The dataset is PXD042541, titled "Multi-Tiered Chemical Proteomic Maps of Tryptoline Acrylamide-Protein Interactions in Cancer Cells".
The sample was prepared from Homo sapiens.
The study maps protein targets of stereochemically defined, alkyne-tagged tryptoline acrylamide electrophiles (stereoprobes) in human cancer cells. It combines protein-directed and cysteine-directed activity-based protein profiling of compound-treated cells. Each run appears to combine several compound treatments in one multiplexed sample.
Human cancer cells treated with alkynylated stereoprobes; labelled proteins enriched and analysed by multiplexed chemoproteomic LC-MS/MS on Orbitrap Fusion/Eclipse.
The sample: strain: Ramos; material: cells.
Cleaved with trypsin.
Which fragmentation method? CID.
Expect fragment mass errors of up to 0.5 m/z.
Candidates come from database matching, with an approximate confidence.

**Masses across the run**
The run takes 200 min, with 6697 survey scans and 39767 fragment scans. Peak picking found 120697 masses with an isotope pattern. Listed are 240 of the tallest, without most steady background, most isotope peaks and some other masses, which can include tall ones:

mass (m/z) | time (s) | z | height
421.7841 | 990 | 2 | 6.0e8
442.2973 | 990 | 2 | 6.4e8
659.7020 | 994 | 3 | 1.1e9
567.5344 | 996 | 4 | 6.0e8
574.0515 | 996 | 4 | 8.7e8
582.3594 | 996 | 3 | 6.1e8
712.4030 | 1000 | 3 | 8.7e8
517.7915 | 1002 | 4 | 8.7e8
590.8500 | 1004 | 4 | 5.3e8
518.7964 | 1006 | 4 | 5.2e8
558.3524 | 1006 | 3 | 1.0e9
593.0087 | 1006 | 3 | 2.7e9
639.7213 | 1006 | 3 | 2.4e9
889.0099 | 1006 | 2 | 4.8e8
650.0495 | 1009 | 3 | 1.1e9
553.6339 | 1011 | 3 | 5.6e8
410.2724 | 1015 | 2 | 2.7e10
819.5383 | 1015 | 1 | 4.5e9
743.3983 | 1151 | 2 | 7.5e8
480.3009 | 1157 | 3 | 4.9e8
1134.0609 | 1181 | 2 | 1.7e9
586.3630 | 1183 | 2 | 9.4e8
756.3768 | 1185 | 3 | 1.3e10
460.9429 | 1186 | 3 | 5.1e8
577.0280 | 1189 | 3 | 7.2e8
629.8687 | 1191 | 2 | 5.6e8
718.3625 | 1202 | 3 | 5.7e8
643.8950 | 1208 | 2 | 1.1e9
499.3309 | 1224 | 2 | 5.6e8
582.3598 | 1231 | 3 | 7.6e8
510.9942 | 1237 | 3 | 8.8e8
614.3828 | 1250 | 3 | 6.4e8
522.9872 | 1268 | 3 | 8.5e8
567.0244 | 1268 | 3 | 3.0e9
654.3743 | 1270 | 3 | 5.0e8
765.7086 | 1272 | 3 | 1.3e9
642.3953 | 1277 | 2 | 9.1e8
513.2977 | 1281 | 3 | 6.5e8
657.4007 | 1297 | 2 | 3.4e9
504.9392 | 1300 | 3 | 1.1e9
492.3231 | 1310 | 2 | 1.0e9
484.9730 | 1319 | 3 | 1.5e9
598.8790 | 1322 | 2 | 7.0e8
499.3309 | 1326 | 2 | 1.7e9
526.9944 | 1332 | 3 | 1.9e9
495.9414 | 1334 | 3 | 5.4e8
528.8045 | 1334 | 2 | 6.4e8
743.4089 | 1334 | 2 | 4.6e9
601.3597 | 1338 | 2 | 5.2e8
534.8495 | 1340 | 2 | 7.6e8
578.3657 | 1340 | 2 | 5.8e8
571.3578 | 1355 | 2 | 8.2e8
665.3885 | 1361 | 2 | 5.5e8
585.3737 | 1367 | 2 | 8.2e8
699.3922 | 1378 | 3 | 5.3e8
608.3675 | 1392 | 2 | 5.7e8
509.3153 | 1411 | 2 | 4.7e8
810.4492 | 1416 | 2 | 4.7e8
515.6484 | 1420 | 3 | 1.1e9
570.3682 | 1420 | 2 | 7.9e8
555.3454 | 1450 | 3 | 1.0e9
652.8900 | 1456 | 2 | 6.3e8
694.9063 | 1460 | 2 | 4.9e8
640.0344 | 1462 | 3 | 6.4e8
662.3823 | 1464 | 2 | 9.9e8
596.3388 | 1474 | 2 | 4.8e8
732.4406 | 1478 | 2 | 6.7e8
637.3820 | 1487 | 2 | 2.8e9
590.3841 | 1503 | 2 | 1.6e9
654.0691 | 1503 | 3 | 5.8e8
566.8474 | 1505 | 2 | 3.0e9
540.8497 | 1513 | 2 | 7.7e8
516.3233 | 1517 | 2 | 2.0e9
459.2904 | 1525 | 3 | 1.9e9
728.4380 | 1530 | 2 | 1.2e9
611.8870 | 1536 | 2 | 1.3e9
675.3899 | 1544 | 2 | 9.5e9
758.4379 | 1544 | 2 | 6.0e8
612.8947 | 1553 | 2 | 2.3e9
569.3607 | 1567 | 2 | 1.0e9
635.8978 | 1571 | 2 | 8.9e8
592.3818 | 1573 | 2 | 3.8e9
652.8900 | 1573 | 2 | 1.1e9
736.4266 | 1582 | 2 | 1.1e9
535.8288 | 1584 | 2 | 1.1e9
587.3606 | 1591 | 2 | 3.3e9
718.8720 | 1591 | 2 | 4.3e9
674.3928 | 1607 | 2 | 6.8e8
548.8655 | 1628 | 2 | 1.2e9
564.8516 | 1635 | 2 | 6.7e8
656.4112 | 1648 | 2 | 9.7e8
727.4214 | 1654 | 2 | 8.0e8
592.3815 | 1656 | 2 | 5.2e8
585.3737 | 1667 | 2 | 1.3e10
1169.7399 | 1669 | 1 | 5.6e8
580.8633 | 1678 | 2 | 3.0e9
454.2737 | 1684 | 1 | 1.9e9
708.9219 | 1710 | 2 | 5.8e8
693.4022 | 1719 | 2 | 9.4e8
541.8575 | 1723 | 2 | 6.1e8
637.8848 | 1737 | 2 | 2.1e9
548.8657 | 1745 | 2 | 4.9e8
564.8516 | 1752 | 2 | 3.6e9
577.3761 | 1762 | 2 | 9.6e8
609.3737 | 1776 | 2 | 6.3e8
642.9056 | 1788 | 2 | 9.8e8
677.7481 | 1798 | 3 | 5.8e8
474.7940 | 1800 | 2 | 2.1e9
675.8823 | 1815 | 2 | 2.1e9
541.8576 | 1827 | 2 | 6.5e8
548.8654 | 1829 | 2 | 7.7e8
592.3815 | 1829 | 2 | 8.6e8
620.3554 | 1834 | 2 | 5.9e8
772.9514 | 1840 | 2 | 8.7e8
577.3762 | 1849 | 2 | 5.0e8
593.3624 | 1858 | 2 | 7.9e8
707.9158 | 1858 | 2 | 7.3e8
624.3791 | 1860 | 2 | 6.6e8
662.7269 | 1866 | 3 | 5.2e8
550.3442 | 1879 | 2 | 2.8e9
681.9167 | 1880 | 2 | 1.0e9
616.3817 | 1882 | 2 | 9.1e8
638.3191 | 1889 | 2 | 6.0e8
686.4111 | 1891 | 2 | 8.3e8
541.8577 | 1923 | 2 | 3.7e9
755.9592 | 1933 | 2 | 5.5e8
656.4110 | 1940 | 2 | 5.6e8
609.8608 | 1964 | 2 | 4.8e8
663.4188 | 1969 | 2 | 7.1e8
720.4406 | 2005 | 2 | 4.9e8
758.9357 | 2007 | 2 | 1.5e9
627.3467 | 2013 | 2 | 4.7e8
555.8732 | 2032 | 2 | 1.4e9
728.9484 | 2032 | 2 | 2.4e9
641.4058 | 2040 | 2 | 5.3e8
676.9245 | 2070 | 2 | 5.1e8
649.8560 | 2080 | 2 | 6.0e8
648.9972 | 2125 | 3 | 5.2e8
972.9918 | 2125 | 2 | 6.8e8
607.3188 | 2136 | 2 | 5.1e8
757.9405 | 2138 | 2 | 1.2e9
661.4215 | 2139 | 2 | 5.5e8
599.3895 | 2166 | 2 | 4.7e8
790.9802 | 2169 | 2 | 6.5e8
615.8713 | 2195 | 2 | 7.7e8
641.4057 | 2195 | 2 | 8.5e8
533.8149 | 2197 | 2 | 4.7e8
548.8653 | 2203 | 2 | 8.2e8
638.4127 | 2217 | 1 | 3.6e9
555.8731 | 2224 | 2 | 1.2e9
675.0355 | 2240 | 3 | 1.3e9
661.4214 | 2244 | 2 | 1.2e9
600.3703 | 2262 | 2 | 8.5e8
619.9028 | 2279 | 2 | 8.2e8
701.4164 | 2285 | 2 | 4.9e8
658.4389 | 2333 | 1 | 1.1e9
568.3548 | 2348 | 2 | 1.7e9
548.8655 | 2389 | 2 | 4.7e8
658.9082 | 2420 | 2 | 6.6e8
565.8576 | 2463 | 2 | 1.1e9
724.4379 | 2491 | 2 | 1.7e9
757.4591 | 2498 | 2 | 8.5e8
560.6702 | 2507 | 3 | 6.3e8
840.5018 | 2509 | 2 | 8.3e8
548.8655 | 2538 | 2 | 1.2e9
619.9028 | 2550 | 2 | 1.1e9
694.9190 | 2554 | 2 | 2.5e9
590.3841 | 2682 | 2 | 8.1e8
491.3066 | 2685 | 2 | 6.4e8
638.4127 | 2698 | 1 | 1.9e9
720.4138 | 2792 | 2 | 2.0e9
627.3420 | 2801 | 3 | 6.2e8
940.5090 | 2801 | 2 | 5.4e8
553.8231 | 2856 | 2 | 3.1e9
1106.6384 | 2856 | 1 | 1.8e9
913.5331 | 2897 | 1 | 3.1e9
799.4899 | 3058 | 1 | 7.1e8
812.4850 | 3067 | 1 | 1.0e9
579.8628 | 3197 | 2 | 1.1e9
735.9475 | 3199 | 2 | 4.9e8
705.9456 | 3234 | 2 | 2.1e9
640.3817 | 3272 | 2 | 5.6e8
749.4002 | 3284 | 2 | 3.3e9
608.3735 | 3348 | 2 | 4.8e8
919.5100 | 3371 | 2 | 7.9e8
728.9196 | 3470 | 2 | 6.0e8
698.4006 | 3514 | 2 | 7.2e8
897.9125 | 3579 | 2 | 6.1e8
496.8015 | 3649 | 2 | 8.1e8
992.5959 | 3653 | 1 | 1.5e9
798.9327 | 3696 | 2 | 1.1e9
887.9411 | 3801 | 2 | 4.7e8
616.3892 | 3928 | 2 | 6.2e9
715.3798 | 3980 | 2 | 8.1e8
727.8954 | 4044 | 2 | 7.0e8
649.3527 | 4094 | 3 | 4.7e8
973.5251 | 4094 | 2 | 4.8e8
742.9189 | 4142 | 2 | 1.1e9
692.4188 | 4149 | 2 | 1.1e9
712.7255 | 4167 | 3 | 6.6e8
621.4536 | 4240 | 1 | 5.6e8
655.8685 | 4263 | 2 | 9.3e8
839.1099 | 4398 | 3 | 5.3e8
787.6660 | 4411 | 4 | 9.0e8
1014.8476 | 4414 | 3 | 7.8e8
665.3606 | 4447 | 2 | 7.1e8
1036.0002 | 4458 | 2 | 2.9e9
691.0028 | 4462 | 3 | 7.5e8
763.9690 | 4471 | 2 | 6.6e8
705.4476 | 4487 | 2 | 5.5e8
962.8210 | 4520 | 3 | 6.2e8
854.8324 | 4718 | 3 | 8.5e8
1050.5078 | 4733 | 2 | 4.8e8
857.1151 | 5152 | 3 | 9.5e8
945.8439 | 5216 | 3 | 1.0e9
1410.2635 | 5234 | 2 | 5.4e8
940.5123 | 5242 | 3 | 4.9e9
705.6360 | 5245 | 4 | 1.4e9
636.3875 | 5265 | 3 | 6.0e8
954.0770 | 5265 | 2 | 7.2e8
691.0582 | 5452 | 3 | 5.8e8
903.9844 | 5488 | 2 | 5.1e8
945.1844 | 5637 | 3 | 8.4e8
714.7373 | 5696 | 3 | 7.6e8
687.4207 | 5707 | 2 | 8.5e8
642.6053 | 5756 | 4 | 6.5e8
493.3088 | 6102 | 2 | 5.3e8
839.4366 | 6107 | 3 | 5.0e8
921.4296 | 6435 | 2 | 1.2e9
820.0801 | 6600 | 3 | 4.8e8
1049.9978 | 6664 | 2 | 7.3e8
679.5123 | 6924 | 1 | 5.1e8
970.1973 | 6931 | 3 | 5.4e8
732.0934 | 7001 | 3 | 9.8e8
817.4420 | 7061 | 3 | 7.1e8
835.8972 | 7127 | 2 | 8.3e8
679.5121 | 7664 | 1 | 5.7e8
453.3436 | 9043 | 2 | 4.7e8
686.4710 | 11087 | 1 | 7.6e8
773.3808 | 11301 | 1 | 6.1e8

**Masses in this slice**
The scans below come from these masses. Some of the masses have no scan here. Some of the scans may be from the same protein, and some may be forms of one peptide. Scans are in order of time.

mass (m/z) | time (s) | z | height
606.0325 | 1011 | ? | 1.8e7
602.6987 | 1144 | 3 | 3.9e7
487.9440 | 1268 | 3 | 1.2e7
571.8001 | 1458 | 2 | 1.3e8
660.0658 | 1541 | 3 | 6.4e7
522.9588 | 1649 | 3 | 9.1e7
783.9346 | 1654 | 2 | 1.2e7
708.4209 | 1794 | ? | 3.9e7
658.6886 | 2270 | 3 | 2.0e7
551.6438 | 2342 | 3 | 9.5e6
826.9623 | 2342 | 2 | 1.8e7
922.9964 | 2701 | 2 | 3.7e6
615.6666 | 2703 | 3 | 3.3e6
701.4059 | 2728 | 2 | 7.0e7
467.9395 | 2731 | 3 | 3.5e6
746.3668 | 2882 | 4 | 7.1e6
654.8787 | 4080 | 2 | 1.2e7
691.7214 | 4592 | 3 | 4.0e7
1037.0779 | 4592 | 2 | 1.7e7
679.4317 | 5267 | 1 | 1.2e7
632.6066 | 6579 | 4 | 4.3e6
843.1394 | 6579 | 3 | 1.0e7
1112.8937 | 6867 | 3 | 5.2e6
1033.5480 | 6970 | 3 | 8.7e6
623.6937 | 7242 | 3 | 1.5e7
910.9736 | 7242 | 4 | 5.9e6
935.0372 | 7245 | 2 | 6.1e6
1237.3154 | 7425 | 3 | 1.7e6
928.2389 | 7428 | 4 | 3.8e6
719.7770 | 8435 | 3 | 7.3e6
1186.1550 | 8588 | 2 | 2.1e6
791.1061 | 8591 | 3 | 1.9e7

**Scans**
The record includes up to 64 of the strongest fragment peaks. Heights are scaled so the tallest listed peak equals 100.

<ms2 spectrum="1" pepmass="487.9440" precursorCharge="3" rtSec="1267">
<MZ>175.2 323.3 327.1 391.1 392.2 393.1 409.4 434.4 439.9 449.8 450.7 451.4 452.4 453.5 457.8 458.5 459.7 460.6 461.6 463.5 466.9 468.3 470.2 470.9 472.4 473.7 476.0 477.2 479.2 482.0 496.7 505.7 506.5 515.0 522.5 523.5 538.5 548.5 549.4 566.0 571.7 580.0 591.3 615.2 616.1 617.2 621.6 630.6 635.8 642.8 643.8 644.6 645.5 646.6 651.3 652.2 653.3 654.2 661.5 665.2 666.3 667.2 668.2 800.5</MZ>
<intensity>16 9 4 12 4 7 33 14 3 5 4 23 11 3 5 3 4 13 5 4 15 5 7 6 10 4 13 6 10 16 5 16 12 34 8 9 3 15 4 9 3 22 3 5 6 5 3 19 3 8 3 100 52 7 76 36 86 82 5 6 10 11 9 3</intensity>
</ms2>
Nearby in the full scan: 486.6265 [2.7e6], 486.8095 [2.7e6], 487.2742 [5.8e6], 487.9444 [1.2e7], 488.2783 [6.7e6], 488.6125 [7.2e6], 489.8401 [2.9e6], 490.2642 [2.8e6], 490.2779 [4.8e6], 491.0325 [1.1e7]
Marked peaks:
175.2: y1
323.3: y5^2+
515.0: y8^2+
434.4: b1
661.5: b3
409.4: b4^2+
523.5: b6^2+
580.0: b7^2+
644.6: b8^2+
548.5: y4 or b2
First choice: [TMTpro]-ENLRPMIER
Confidence: 0.98

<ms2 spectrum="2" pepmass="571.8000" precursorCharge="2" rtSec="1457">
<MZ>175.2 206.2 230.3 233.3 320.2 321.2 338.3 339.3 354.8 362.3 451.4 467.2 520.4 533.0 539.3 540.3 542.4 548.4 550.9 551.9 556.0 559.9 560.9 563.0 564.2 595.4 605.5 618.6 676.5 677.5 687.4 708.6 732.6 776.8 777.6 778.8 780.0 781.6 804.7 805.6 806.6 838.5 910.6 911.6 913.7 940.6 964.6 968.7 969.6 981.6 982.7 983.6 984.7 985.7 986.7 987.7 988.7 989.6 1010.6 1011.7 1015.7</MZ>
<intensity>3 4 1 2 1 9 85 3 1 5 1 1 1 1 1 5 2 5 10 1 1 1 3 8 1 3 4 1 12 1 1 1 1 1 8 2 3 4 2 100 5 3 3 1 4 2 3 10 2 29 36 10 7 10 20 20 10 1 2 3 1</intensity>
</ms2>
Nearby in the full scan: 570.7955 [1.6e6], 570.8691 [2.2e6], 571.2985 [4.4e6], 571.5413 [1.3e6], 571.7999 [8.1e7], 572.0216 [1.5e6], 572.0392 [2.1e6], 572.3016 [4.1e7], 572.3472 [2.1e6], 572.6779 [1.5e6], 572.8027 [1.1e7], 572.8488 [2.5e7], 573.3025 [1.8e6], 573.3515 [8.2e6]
Marked peaks:
175.2: y1
338.3: y2
595.4: y5
781.6: y6
362.3: b1
548.4: b2
605.5: b3
676.5: b4
805.6: b5
968.7: b6
321.2: y2-17
777.6: a5
940.6: a6
563.0: prec-18^2+
677.5: b4 iso1
806.6: b5 iso1
969.6: b6 iso1
First choice: [TMTpro]-GWGAEYR
Confidence: 0.99

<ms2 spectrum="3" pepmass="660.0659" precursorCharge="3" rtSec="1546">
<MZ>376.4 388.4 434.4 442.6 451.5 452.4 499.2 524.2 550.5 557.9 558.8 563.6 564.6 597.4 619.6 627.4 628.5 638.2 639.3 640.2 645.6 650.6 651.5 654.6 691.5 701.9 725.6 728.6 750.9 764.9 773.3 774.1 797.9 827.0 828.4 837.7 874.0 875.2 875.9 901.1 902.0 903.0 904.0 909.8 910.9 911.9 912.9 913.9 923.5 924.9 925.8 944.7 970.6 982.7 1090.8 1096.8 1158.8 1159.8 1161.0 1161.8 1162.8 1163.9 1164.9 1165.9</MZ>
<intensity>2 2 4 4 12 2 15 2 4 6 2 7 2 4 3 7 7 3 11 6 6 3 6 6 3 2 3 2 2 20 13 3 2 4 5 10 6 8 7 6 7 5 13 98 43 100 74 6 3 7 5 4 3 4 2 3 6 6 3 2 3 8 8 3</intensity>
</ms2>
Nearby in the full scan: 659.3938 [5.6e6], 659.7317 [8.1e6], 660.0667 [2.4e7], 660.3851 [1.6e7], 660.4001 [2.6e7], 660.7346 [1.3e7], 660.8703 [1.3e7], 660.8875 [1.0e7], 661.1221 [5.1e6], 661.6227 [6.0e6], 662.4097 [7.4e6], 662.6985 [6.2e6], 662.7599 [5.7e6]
Marked peaks:
451.5: y1
499.2: y3^2+
627.4: y5^2+
691.5: y6^2+
773.3: y7^2+
597.4: b2
764.9: b7^2+
452.4: y1 iso1
First choice: [TMTpro]-EYQQELK[TMTpro]K[TMTpro]
Confidence: 0.90

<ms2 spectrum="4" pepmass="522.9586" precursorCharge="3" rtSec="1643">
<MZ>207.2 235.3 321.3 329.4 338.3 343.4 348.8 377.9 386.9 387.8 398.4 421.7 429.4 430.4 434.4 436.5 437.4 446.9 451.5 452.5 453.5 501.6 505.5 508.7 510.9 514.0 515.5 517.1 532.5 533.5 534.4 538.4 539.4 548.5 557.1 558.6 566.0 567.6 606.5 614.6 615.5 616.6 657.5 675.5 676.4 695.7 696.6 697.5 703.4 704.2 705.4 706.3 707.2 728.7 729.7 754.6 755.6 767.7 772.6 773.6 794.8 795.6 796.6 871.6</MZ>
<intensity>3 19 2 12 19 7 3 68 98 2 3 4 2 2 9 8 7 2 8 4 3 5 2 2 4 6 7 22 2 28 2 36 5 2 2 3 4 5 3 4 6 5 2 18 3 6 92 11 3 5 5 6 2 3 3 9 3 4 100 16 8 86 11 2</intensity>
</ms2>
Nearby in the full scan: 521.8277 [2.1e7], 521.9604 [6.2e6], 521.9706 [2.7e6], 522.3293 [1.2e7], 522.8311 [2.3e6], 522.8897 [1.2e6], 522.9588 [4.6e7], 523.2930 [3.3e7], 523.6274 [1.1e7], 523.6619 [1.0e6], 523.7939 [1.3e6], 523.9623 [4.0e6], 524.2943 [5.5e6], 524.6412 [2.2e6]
Marked peaks:
338.3: y2
538.4: y4
675.5: y5
772.6: y6
386.9: y6^2+
871.6: y7
436.5: y7^2+
567.6: y9^2+
434.4: b1
533.5: b2
696.6: b3
795.6: b4
446.9: b5^2+
566.0: b7^2+
615.5: b8^2+
329.4: y5-18^2+
505.5: a2
517.1: prec-18^3+
534.4: b2 iso1
539.4: y4 iso1
676.4: y5 iso1
697.5: b3 iso1
773.6: y6 iso1
796.6: b4 iso1
First choice: [TMTpro]-EVYVPHTVYR
Confidence: 0.99

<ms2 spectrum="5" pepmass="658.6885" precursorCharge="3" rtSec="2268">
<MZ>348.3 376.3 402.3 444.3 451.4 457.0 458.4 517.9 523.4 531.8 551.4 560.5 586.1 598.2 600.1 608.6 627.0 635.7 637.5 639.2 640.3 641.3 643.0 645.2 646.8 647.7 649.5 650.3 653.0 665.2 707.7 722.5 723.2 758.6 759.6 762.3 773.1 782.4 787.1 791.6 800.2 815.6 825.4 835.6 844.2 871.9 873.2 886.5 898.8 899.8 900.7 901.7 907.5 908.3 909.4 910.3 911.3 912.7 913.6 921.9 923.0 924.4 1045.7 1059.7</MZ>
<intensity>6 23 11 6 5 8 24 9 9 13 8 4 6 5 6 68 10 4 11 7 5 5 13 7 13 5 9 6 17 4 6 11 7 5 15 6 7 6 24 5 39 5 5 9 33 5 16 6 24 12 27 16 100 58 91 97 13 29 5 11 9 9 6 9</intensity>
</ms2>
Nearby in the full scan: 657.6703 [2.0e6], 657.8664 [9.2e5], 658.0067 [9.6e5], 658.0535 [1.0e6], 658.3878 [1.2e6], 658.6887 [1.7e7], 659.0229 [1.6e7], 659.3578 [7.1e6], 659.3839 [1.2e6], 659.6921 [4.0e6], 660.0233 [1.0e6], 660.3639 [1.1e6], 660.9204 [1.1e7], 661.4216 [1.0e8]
Marked peaks:
402.3: y3
758.6: y6
815.6: y7
912.7: y8
457.0: y8^2+
1059.7: y9
608.6: y10^2+
800.2: y14^2+
376.3: b1
759.6: b5
458.4: b6^2+
531.8: b7^2+
722.5: b11^2+
787.1: b12^2+
844.2: b13^2+
900.7: b14^2+
348.3: a1
653.0: prec-18^3+
913.6: y8 iso1
First choice: [TMTpro]-APGNDRFPGLNENLR
Confidence: 0.99

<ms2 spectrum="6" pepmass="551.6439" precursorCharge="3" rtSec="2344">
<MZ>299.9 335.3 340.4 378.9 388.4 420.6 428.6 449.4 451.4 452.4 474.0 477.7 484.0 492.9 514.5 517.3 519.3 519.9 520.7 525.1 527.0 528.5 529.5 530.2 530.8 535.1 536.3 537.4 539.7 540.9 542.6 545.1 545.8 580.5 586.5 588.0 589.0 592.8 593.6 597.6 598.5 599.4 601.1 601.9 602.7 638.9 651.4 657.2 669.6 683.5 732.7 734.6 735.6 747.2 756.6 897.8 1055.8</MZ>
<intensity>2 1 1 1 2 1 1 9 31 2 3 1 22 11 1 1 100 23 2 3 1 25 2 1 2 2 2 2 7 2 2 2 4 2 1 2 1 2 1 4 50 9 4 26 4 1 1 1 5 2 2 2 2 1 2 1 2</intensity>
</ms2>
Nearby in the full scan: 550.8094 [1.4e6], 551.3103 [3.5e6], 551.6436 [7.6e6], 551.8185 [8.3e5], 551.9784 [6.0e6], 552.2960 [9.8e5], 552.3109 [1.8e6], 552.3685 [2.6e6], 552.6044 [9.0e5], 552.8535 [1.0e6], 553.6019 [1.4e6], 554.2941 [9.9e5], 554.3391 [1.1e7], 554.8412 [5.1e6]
Marked peaks:
451.4: y1
598.5: y2
299.9: y2^2+
669.6: y3
756.6: y4
525.1: y6^2+
734.6: b4
449.4: b5^2+
492.9: b6^2+
1055.8: b7
528.5: b7^2+
484.0: b6-18^2+
519.3: b7-18^2+
601.9: b8^2+ or y8-18^2+
545.8: prec-18^3+
452.4: y1 iso1
599.4: y2 iso1
First choice: [TMTpro]-QTAEYSAFK[TMTpro]
Confidence: 0.99

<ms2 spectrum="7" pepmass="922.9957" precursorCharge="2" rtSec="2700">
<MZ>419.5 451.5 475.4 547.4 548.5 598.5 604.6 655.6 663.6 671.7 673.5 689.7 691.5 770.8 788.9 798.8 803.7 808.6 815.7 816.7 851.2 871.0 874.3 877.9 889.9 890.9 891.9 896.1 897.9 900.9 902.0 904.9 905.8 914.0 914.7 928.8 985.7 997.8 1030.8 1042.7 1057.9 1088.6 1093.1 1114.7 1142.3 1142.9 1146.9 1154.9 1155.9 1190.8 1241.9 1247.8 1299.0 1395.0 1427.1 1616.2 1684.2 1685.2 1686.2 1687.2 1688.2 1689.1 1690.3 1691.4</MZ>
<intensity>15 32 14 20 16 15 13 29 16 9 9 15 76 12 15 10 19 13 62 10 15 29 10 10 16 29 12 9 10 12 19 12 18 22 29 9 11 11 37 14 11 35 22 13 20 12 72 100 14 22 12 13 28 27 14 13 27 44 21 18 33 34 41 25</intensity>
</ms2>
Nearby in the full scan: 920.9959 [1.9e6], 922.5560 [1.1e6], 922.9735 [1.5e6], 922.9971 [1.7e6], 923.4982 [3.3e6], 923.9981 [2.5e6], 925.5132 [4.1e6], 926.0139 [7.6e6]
Marked peaks:
451.5: y1
598.5: y2
655.6: y3
815.7: y4
928.8: y5
1057.9: y6
1154.9: y7
1241.9: y8
1299.0: y9
1427.1: y10
419.5: b1
547.4: b2
604.6: b3
691.5: b4
1030.8: b7
1190.8: b8
1247.8: b9
1395.0: b10
673.5: b4-18
663.6: a4
816.7: y4 iso1
1155.9: y7 iso1
First choice: [TMTpro]-NQGSPEIC[Carbamidomethyl]GFK[TMTpro]
Confidence: 0.99

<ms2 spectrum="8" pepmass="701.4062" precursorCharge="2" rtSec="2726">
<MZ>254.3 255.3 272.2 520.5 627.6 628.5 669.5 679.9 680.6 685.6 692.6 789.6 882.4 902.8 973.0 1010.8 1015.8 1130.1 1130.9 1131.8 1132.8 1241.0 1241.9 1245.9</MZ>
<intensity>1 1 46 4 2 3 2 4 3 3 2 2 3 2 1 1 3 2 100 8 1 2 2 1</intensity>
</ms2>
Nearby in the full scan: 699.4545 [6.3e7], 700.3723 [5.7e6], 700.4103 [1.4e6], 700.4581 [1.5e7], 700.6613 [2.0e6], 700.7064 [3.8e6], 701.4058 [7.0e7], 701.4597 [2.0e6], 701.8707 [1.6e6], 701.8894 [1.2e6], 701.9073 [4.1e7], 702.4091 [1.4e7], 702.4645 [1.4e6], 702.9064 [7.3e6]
Marked peaks:
272.2: y2
520.5: b3
789.6: b6
902.8: b7
1015.8: b8
1130.9: b9
1131.8: b9 iso1
First choice: [TMTpro]-SGAPTALLDPR
Confidence: 0.99

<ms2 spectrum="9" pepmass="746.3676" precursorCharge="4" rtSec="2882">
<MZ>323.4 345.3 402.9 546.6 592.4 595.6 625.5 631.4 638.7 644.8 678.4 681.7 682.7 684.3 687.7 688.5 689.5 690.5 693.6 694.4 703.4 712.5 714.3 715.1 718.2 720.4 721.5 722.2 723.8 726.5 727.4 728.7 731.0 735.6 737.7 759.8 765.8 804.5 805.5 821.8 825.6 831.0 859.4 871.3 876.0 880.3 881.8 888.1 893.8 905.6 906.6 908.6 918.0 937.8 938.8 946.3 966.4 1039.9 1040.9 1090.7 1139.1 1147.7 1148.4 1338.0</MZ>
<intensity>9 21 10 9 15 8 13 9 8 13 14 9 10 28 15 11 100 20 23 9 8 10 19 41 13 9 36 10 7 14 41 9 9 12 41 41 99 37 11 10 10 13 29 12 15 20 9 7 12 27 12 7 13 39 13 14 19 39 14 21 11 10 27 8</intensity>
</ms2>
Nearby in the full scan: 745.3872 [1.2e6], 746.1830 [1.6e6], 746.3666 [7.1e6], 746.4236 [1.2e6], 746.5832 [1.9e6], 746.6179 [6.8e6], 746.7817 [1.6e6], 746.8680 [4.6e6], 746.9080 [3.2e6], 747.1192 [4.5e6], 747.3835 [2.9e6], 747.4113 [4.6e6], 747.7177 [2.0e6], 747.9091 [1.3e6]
Marked peaks:
592.4: y5
689.5: y6
345.3: y6^2+
804.5: y7
402.9: y7^2+
905.6: y8
631.4: b9^2+
723.8: b11^2+
880.3: b14^2+
937.8: b15^2+
966.4: b16^2+
1039.9: b17^2+
1147.7: b19^2+
871.3: b14-18^2+
690.5: y6 iso1
805.5: y7 iso1
906.6: y8 iso1
First choice: [TMTpro]-VGETFHASQPSLTVDGFTDPSNSER
Confidence: 0.90

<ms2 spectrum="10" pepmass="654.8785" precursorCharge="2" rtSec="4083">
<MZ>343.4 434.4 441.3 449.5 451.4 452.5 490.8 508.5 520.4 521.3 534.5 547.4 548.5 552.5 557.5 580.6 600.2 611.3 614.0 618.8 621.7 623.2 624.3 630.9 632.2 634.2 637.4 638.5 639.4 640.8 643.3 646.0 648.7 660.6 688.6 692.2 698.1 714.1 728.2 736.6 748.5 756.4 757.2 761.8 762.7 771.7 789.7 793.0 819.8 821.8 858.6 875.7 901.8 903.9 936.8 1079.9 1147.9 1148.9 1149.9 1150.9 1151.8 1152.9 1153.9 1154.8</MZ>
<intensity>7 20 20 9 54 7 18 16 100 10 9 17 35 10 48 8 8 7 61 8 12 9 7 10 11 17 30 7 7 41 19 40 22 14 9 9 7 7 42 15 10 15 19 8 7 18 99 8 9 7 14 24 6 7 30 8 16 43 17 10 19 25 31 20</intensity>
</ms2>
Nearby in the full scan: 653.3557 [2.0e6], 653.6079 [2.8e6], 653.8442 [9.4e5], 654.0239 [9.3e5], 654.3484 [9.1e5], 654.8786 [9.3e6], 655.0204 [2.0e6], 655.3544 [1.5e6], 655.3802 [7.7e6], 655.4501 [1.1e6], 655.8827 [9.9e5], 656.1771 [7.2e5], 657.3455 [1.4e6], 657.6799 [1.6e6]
Marked peaks:
520.4: y4
875.7: y7
434.4: b1
547.4: b2
660.6: b3
789.7: b4
936.8: b5
858.6: y7-17
646.0: prec-18^2+
521.3: y4 iso1
First choice: [TMTpro]-EILEFPTR
Confidence: 0.95

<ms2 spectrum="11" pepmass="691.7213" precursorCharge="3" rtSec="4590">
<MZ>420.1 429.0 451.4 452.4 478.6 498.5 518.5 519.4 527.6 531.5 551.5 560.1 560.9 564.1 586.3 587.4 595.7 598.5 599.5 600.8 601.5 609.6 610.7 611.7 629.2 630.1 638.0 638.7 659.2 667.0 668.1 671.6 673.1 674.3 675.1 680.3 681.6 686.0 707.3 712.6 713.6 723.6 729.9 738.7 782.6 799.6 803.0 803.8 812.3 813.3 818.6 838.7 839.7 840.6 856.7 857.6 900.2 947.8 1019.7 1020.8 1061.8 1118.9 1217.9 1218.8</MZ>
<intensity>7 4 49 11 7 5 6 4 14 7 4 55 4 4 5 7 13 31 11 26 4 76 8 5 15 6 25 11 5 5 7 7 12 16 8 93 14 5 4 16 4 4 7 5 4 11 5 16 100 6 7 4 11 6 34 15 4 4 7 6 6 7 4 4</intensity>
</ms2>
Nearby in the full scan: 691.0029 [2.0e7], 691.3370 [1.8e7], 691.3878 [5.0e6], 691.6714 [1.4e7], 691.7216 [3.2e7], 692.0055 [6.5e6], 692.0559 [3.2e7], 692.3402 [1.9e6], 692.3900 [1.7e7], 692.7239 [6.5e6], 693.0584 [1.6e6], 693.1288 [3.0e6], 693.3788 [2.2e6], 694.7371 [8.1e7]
Marked peaks:
451.4: y1
598.5: y2
712.6: y3
799.6: y4
856.7: y5
564.1: y8^2+
818.6: b5
947.8: b6
1061.8: b7
531.5: b7^2+
560.1: b8^2+
1217.9: b9
609.6: b9^2+
638.0: b10^2+
681.6: b11^2+
738.7: b12^2+
812.3: b13^2+
782.6: y4-17
838.7: y5-18
839.7: y5-17
671.6: b4-18
452.4: y1 iso1
599.5: y2 iso1
713.6: y3 iso1
857.6: y5 iso1
1218.8: b9 iso1
First choice: [TMTpro]-ALSLEENGVGSNFK[TMTpro]
Confidence: 0.99

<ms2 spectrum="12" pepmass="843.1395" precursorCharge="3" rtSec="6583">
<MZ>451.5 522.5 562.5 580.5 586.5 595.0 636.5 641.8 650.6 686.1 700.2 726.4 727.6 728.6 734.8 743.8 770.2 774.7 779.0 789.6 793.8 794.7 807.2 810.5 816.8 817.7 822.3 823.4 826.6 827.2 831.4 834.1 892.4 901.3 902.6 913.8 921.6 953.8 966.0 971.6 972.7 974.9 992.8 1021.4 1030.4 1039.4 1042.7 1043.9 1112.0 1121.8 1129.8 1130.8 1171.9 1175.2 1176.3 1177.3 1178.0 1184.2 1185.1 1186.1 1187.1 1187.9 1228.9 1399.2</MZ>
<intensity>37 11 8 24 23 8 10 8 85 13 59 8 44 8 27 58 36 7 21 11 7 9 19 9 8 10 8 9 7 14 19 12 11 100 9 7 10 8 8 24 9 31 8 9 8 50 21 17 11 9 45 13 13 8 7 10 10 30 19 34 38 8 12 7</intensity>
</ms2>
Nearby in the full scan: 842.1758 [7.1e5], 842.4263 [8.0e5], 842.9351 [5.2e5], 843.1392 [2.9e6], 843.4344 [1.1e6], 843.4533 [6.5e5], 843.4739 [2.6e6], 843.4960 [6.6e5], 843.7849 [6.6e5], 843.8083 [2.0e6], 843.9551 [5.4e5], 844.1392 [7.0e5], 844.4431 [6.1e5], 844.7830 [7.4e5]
Marked peaks:
451.5: y1
580.5: y2
727.6: y3
971.6: y5
1042.7: y6
1129.8: y7
1228.9: y8
817.7: b4
1171.9: b7
586.5: b7^2+
650.6: b8^2+
700.2: b9^2+
743.8: b10^2+
779.0: b11^2+
901.3: b13^2+
974.9: b14^2+
1039.4: b15^2+
562.5: y2-18
953.8: y5-18
770.2: b11-18^2+
892.4: b13-18^2+
1030.4: b15-18^2+
734.8: b10-18^2+ or y10-17^2+
728.6: y3 iso1
972.7: y5 iso1
1130.8: y7 iso1
First choice: [TMTpro]-RLENLLQQVSAEDFEK[TMTpro]
Confidence: 0.99

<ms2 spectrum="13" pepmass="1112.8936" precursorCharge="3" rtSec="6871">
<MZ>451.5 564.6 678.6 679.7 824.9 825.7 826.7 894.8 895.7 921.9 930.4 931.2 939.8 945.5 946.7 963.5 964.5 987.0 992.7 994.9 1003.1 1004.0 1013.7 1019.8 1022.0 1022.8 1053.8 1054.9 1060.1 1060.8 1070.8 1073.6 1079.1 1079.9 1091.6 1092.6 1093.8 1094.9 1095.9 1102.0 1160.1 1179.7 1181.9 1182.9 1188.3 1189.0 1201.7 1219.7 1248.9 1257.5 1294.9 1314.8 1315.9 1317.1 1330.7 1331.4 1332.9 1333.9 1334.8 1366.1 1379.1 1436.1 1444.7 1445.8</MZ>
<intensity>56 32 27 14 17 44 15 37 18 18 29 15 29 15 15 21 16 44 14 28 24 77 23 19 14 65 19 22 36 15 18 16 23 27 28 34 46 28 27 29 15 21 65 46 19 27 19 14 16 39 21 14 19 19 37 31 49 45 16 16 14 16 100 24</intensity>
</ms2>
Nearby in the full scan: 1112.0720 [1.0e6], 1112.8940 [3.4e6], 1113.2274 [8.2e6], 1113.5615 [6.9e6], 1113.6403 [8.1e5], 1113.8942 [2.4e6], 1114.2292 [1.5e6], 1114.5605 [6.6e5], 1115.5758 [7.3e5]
Marked peaks:
451.5: y1
564.6: y2
678.6: y3
825.7: y4
939.8: y5
1053.8: y6
1181.9: y8
1294.9: y9
1003.1: y16^2+
963.5: b9
1091.6: b11
1219.7: b13
894.8: b18^2+
930.4: b19^2+
1022.0: b21^2+
1093.8: y7-17
945.5: b9-18
1073.6: b11-18
1201.7: b13-18
1314.8: b14-18
679.7: y3 iso1
826.7: y4 iso1
964.5: b9 iso1
1094.9: y7-17 iso1
1182.9: y8 iso1
First choice: TSGSDEEQEGAGAINQNVALAIAGNNFNLK[TMTpro]
Confidence: 0.99

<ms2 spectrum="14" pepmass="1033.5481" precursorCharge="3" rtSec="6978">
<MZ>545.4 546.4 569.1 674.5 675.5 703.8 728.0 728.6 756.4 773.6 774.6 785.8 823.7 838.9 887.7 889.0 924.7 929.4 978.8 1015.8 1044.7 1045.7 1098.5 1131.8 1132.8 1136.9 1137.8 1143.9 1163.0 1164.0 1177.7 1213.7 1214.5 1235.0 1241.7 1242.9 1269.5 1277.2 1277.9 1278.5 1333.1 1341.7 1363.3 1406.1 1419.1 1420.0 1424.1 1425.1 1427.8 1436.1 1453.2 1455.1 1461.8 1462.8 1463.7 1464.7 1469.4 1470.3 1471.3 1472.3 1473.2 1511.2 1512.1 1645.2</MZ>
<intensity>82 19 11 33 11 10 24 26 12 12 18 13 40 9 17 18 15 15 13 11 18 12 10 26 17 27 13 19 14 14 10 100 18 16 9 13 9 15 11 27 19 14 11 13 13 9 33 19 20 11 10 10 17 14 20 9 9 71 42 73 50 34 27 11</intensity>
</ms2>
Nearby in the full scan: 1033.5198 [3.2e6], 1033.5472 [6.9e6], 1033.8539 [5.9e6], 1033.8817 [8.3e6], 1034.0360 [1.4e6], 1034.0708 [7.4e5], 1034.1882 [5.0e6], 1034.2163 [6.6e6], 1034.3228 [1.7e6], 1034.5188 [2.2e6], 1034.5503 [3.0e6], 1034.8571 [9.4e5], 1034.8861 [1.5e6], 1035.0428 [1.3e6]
Marked peaks:
728.0: y9^2+
785.8: y10^2+
929.4: y13^2+
978.8: y14^2+
1163.0: y17^2+
774.6: b4
1015.8: b6
1242.9: b8
1241.7: b16^2+
756.4: b4-18 or b11-18^2+
887.7: b5 or b13-18^2+
First choice: [TMTpro]-LENLLQQVSAEDFEK[TMTpro]QNEEAR
Confidence: 0.90

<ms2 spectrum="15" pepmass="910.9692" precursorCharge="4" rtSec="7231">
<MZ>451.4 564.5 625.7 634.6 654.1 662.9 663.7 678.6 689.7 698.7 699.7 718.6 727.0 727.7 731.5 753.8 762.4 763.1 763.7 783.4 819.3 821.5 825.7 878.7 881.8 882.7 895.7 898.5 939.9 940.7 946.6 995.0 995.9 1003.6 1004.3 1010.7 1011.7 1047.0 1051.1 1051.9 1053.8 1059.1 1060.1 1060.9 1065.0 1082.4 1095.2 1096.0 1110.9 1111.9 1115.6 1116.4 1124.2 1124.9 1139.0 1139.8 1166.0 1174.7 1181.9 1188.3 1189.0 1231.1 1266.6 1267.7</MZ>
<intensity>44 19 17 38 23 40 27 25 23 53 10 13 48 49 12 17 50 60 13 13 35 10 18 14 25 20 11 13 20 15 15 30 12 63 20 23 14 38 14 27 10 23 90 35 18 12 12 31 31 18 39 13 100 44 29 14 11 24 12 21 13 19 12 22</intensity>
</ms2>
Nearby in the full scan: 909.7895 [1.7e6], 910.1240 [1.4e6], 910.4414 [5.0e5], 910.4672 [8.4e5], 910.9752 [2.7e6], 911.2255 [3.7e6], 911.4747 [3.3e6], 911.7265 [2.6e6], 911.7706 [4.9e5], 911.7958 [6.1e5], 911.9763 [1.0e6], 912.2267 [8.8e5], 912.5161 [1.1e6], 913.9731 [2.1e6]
Relative to scan 13, the neutral mass is about 304.19 Da heavier. Shared peaks include scan 13's y1, y2, y3, y4, y5, y6, y8 and y16^2+. Moved by the same mass, divided by the ion's charge: scan 13's b9 to 1267.7, b18^2+ to 1047.0, b19^2+ to 1082.4.
Marked peaks:
451.4: y1
564.5: y2
678.6: y3
825.7: y4
939.9: y5
1053.8: y6
1110.9: y7
1181.9: y8
1003.6: y16^2+
1095.2: y18^2+
881.8: b6
1010.7: b7
1267.7: b9
1047.0: b18^2+
1082.4: b19^2+
1139.0: b20^2+
1231.1: b22^2+
1266.6: b23^2+
1011.7: b7 iso1
1111.9: y7 iso1
First choice: [TMTpro]-TSGSDEEQEGAGAINQNVALAIAGNNFNLK[TMTpro]
Confidence: 0.90

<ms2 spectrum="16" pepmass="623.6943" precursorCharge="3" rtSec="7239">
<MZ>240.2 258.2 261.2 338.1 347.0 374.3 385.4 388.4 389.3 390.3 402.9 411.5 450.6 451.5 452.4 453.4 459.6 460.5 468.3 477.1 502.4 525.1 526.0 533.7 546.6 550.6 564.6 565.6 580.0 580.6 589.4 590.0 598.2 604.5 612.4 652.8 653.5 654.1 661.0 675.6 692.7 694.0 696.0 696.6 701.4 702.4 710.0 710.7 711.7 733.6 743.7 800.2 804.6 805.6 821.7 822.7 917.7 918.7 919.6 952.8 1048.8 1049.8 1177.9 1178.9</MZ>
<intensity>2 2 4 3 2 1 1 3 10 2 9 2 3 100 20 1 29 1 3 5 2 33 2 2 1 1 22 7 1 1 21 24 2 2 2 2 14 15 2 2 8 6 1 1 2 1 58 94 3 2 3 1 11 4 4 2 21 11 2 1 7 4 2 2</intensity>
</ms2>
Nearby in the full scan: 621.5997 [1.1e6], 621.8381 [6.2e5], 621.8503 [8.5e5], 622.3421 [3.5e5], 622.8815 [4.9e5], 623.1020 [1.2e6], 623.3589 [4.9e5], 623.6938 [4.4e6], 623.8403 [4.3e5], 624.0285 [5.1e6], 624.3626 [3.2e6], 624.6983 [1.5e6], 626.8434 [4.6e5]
Marked peaks:
451.5: y1
564.6: y2
692.7: y3
821.7: y4
411.5: y4^2+
477.1: y5^2+
604.5: b3
804.6: b5
402.9: b5^2+
917.7: b6
459.6: b6^2+
525.1: b7^2+
1177.9: b8
589.4: b8^2+
653.5: b9^2+
710.0: b10^2+
675.6: y3-17
450.6: b6-18^2+
452.4: y1 iso1
565.6: y2 iso1
805.6: b5 iso1
822.7: y4 iso1
918.7: b6 iso1
1178.9: b8 iso1
First choice: [TMTpro]-AEVEAIMEQLK[TMTpro]
Confidence: 0.99

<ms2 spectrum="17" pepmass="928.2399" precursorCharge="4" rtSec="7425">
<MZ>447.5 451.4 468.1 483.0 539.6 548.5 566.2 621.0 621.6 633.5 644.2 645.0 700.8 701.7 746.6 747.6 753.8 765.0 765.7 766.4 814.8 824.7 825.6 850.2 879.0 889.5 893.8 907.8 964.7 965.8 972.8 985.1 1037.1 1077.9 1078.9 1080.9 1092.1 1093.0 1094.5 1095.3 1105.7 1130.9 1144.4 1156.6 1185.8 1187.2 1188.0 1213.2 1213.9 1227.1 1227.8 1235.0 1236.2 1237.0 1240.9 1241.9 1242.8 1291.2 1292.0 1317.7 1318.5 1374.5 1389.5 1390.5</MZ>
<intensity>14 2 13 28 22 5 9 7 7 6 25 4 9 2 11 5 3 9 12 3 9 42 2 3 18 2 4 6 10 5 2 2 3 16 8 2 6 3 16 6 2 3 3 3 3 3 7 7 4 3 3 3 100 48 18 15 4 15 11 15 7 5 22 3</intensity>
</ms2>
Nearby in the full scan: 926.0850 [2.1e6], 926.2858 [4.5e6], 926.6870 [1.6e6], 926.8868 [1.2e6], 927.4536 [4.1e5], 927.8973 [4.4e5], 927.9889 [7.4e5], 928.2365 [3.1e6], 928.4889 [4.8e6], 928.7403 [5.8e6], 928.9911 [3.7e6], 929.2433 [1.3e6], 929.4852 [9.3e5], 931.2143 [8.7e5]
Marked peaks:
451.4: y1
548.5: y2
468.1: y5^2+
1130.9: y7
566.2: y7^2+
644.2: y8^2+
700.8: y9^2+
765.0: y10^2+
814.8: y11^2+
850.2: y12^2+
907.8: y13^2+
1094.5: y16^2+
1187.2: y18^2+
633.5: b3
746.6: b4
893.8: b5
447.5: b5^2+
964.7: b6
483.0: b6^2+
1077.9: b7
539.6: b7^2+
1240.9: b8
747.6: b4 iso1
965.8: b6 iso1
1078.9: b7 iso1
1241.9: b8 iso1
First choice: [TMTpro]-QAELFALYPSVDEEDAVEIRPVPEC[Carbamidomethyl]PK[TMTpro]
Confidence: 0.99

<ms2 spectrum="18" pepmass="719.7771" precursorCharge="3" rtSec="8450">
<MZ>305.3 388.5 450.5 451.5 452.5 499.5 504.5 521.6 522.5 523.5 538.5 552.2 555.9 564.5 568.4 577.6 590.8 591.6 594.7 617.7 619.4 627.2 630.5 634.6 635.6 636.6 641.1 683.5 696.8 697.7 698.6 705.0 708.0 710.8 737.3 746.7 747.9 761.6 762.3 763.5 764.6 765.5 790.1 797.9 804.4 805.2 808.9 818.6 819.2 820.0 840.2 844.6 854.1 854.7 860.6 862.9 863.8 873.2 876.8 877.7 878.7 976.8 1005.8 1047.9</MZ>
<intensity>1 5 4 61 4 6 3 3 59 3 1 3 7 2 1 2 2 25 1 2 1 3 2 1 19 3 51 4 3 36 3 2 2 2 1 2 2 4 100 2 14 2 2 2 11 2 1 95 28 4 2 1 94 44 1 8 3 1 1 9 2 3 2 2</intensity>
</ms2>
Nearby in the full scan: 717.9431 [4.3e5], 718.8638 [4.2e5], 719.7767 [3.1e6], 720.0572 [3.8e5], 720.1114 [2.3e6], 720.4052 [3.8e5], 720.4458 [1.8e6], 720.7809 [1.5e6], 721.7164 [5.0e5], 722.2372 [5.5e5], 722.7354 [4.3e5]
Marked peaks:
451.5: y1
522.5: y2
635.6: y3
764.6: y4
877.7: y5
976.8: y6
499.5: b6^2+
555.9: b7^2+
591.6: b8^2+
641.1: b9^2+
697.7: b10^2+
762.3: b11^2+
818.6: b12^2+
854.1: b13^2+
504.5: y2-18
746.7: y4-18
761.6: y11-18^2+
452.5: y1 iso1
523.5: y2 iso1
765.5: y4 iso1
878.7: y5 iso1
First choice: [TMTpro]-AEILHEIAVLELAK[TMTpro]
Confidence: 0.99

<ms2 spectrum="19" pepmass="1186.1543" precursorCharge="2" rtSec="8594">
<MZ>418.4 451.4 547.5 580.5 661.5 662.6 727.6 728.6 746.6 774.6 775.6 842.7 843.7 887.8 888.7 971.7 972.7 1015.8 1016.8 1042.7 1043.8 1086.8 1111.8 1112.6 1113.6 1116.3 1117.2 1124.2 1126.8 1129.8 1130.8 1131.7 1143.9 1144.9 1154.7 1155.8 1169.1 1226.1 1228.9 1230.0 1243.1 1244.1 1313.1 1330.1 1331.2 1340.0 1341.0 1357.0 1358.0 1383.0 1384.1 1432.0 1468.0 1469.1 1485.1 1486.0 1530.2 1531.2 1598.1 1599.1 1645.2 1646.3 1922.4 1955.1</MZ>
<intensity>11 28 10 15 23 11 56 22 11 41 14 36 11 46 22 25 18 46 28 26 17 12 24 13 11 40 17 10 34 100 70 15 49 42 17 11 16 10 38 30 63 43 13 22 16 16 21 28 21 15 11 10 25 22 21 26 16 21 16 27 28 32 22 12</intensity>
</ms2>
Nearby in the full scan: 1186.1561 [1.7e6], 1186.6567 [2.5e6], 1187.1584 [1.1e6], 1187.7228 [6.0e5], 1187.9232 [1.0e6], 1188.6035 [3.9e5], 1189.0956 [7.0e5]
Relative to scan 12, the neutral mass is about 156.10 Da lighter. The peaks in common include that scan's y1, y2, y3, y5, y6, y7 and y8. Moved by the same mass: that scan's b4 to 661.5 (b3 here), b7 to 1015.8 (b6 here).
Marked peaks:
451.4: y1
580.5: y2
727.6: y3
842.7: y4
971.7: y5
1042.7: y6
1129.8: y7
1228.9: y8
1357.0: y9
1485.1: y10
1598.1: y11
418.4: b1
547.5: b2
661.5: b3
774.6: b4
887.8: b5
1015.8: b6
1143.9: b7
1243.1: b8
1330.1: b9
1111.8: y7-18
1468.0: y10-17
1126.8: b7-17
1383.0: b10-18
746.6: a4
662.6: b3 iso1
728.6: y3 iso1
775.6: b4 iso1
843.7: y4 iso1
888.7: b5 iso1
972.7: y5 iso1
1016.8: b6 iso1
1043.8: y6 iso1
1112.6: y7-18 iso1
1130.8: y7 iso1
1144.9: b7 iso1
1230.0: y8 iso1
1244.1: b8 iso1
1331.2: b9 iso1
1358.0: y9 iso1
1384.1: b10-18 iso1
1469.1: y10-17 iso1
First choice: [TMTpro]-LENLLQQVSAEDFEK[TMTpro]
Confidence: 0.99

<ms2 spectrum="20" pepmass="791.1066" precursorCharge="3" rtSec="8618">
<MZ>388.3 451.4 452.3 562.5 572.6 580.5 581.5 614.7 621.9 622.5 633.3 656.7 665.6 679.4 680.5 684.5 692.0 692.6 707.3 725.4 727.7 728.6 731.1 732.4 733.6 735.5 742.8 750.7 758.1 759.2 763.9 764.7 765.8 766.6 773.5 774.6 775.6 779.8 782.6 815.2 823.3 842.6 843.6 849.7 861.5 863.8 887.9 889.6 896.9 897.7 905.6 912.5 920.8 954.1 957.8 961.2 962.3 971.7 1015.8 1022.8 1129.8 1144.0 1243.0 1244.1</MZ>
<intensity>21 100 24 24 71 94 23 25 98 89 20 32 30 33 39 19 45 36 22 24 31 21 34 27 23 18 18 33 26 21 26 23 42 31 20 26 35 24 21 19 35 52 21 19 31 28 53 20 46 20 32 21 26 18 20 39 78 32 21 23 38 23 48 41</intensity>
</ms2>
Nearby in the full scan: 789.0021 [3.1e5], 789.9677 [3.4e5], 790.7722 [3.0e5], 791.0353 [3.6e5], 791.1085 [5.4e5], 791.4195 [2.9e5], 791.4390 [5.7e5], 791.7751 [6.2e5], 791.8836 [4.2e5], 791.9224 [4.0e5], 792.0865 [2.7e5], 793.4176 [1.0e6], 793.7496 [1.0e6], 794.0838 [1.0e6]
The same neutral mass as scan 19, at another charge and at about the same time. Shared peaks include scan 19's b7, b8, y1, y2, y3, y4, y5 and y7.
Marked peaks:
451.4: y1
580.5: y2
727.7: y3
842.6: y4
971.7: y5
1129.8: y7
774.6: b4
1015.8: b6
1144.0: b7
572.6: b7^2+
1243.0: b8
621.9: b8^2+
665.6: b9^2+
765.8: b11^2+
823.3: b12^2+
896.9: b13^2+
961.2: b14^2+
562.5: y2-18
656.7: b9-18^2+
887.9: b13-18^2+ or b5
452.3: y1 iso1
581.5: y2 iso1
843.6: y4 iso1
1244.1: b8 iso1
First choice: [TMTpro]-LENLLQQVSAEDFEK[TMTpro]
Confidence: 0.99

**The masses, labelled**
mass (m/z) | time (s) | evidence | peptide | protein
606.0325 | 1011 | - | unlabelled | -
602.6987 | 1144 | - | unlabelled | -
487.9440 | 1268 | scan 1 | [TMTpro]-ENLRPMIER | DOCK8
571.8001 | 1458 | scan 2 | [TMTpro]-GWGAEYR | SMAD2 (or a close relative)
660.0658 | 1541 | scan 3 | [TMTpro]-EYQQELK[TMTpro]K[TMTpro] | DOCK8
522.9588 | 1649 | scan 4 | [TMTpro]-EVYVPHTVYR | DOCK8
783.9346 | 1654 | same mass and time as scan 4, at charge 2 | [TMTpro]-EVYVPHTVYR | DOCK8
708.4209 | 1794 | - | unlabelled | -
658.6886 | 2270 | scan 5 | [TMTpro]-APGNDRFPGLNENLR | DOCK8
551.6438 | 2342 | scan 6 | [TMTpro]-QTAEYSAFK[TMTpro] | ODF2
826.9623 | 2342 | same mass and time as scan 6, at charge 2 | [TMTpro]-QTAEYSAFK[TMTpro] | ODF2
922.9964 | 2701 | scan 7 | [TMTpro]-NQGSPEIC[Carbamidomethyl]GFK[TMTpro] | DOCK8
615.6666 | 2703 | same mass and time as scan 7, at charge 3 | [TMTpro]-NQGSPEIC[Carbamidomethyl]GFK[TMTpro] | DOCK8
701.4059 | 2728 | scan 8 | [TMTpro]-SGAPTALLDPR | DOCK8
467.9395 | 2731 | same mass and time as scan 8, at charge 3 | [TMTpro]-SGAPTALLDPR | DOCK8
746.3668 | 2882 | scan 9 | [TMTpro]-VGETFHASQPSLTVDGFTDPSNSER | SMAD2
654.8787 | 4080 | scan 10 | [TMTpro]-EILEFPTR | DOCK8
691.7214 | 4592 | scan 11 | [TMTpro]-ALSLEENGVGSNFK[TMTpro] | DOCK8
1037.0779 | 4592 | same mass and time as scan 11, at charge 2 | [TMTpro]-ALSLEENGVGSNFK[TMTpro] | DOCK8
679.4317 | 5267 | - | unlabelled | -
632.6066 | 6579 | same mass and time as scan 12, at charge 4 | [TMTpro]-RLENLLQQVSAEDFEK[TMTpro] | DOCK8
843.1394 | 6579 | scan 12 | [TMTpro]-RLENLLQQVSAEDFEK[TMTpro] | DOCK8
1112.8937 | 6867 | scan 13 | TSGSDEEQEGAGAINQNVALAIAGNNFNLK[TMTpro] | DOCK8
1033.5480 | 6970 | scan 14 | [TMTpro]-LENLLQQVSAEDFEK[TMTpro]QNEEAR | DOCK8
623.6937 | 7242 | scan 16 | [TMTpro]-AEVEAIMEQLK[TMTpro] | ODF2
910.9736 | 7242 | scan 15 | [TMTpro]-TSGSDEEQEGAGAINQNVALAIAGNNFNLK[TMTpro] | DOCK8
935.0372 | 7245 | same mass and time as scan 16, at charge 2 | [TMTpro]-AEVEAIMEQLK[TMTpro] | ODF2
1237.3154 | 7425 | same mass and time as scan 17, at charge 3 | [TMTpro]-QAELFALYPSVDEEDAVEIRPVPEC[Carbamidomethyl]PK[TMTpro] | DOCK8
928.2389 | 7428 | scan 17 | [TMTpro]-QAELFALYPSVDEEDAVEIRPVPEC[Carbamidomethyl]PK[TMTpro] | DOCK8
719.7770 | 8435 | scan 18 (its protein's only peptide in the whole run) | [TMTpro]-AEILHEIAVLELAK[TMTpro] | STK17B (rests on one peptide)
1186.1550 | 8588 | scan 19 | [TMTpro]-LENLLQQVSAEDFEK[TMTpro] | DOCK8
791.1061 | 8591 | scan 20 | [TMTpro]-LENLLQQVSAEDFEK[TMTpro] | DOCK8

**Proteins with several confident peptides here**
- Scans 1, 3, 4, 5, 7, 8, 10, 11, 12, 13, 14, 15, 17, 19 and 20: 13 peptides of Dedicator of cytokinesis protein 8 (DOCK8, Q8NF50). These scans cover residues 136-146, 209-230, 235-261, 449-462, 543-560, 868-878, 1242-1271, 1383-1397, 2041-2048 and 2055-2063 of its 2099 residues.
- Scans 2 and 9: 2 peptides of Mothers against decapentaplegic homolog 2 (SMAD2, Q15796). These scans cover residues 286-310 and 421-427 of its 467 residues. 1 of the peptides could also come from a close relative.
- Scans 6 and 16: 2 peptides of Outer dense fiber protein 2 (ODF2, Q5BJF6). These scans cover residues 379-389 and 497-505 of its 829 residues.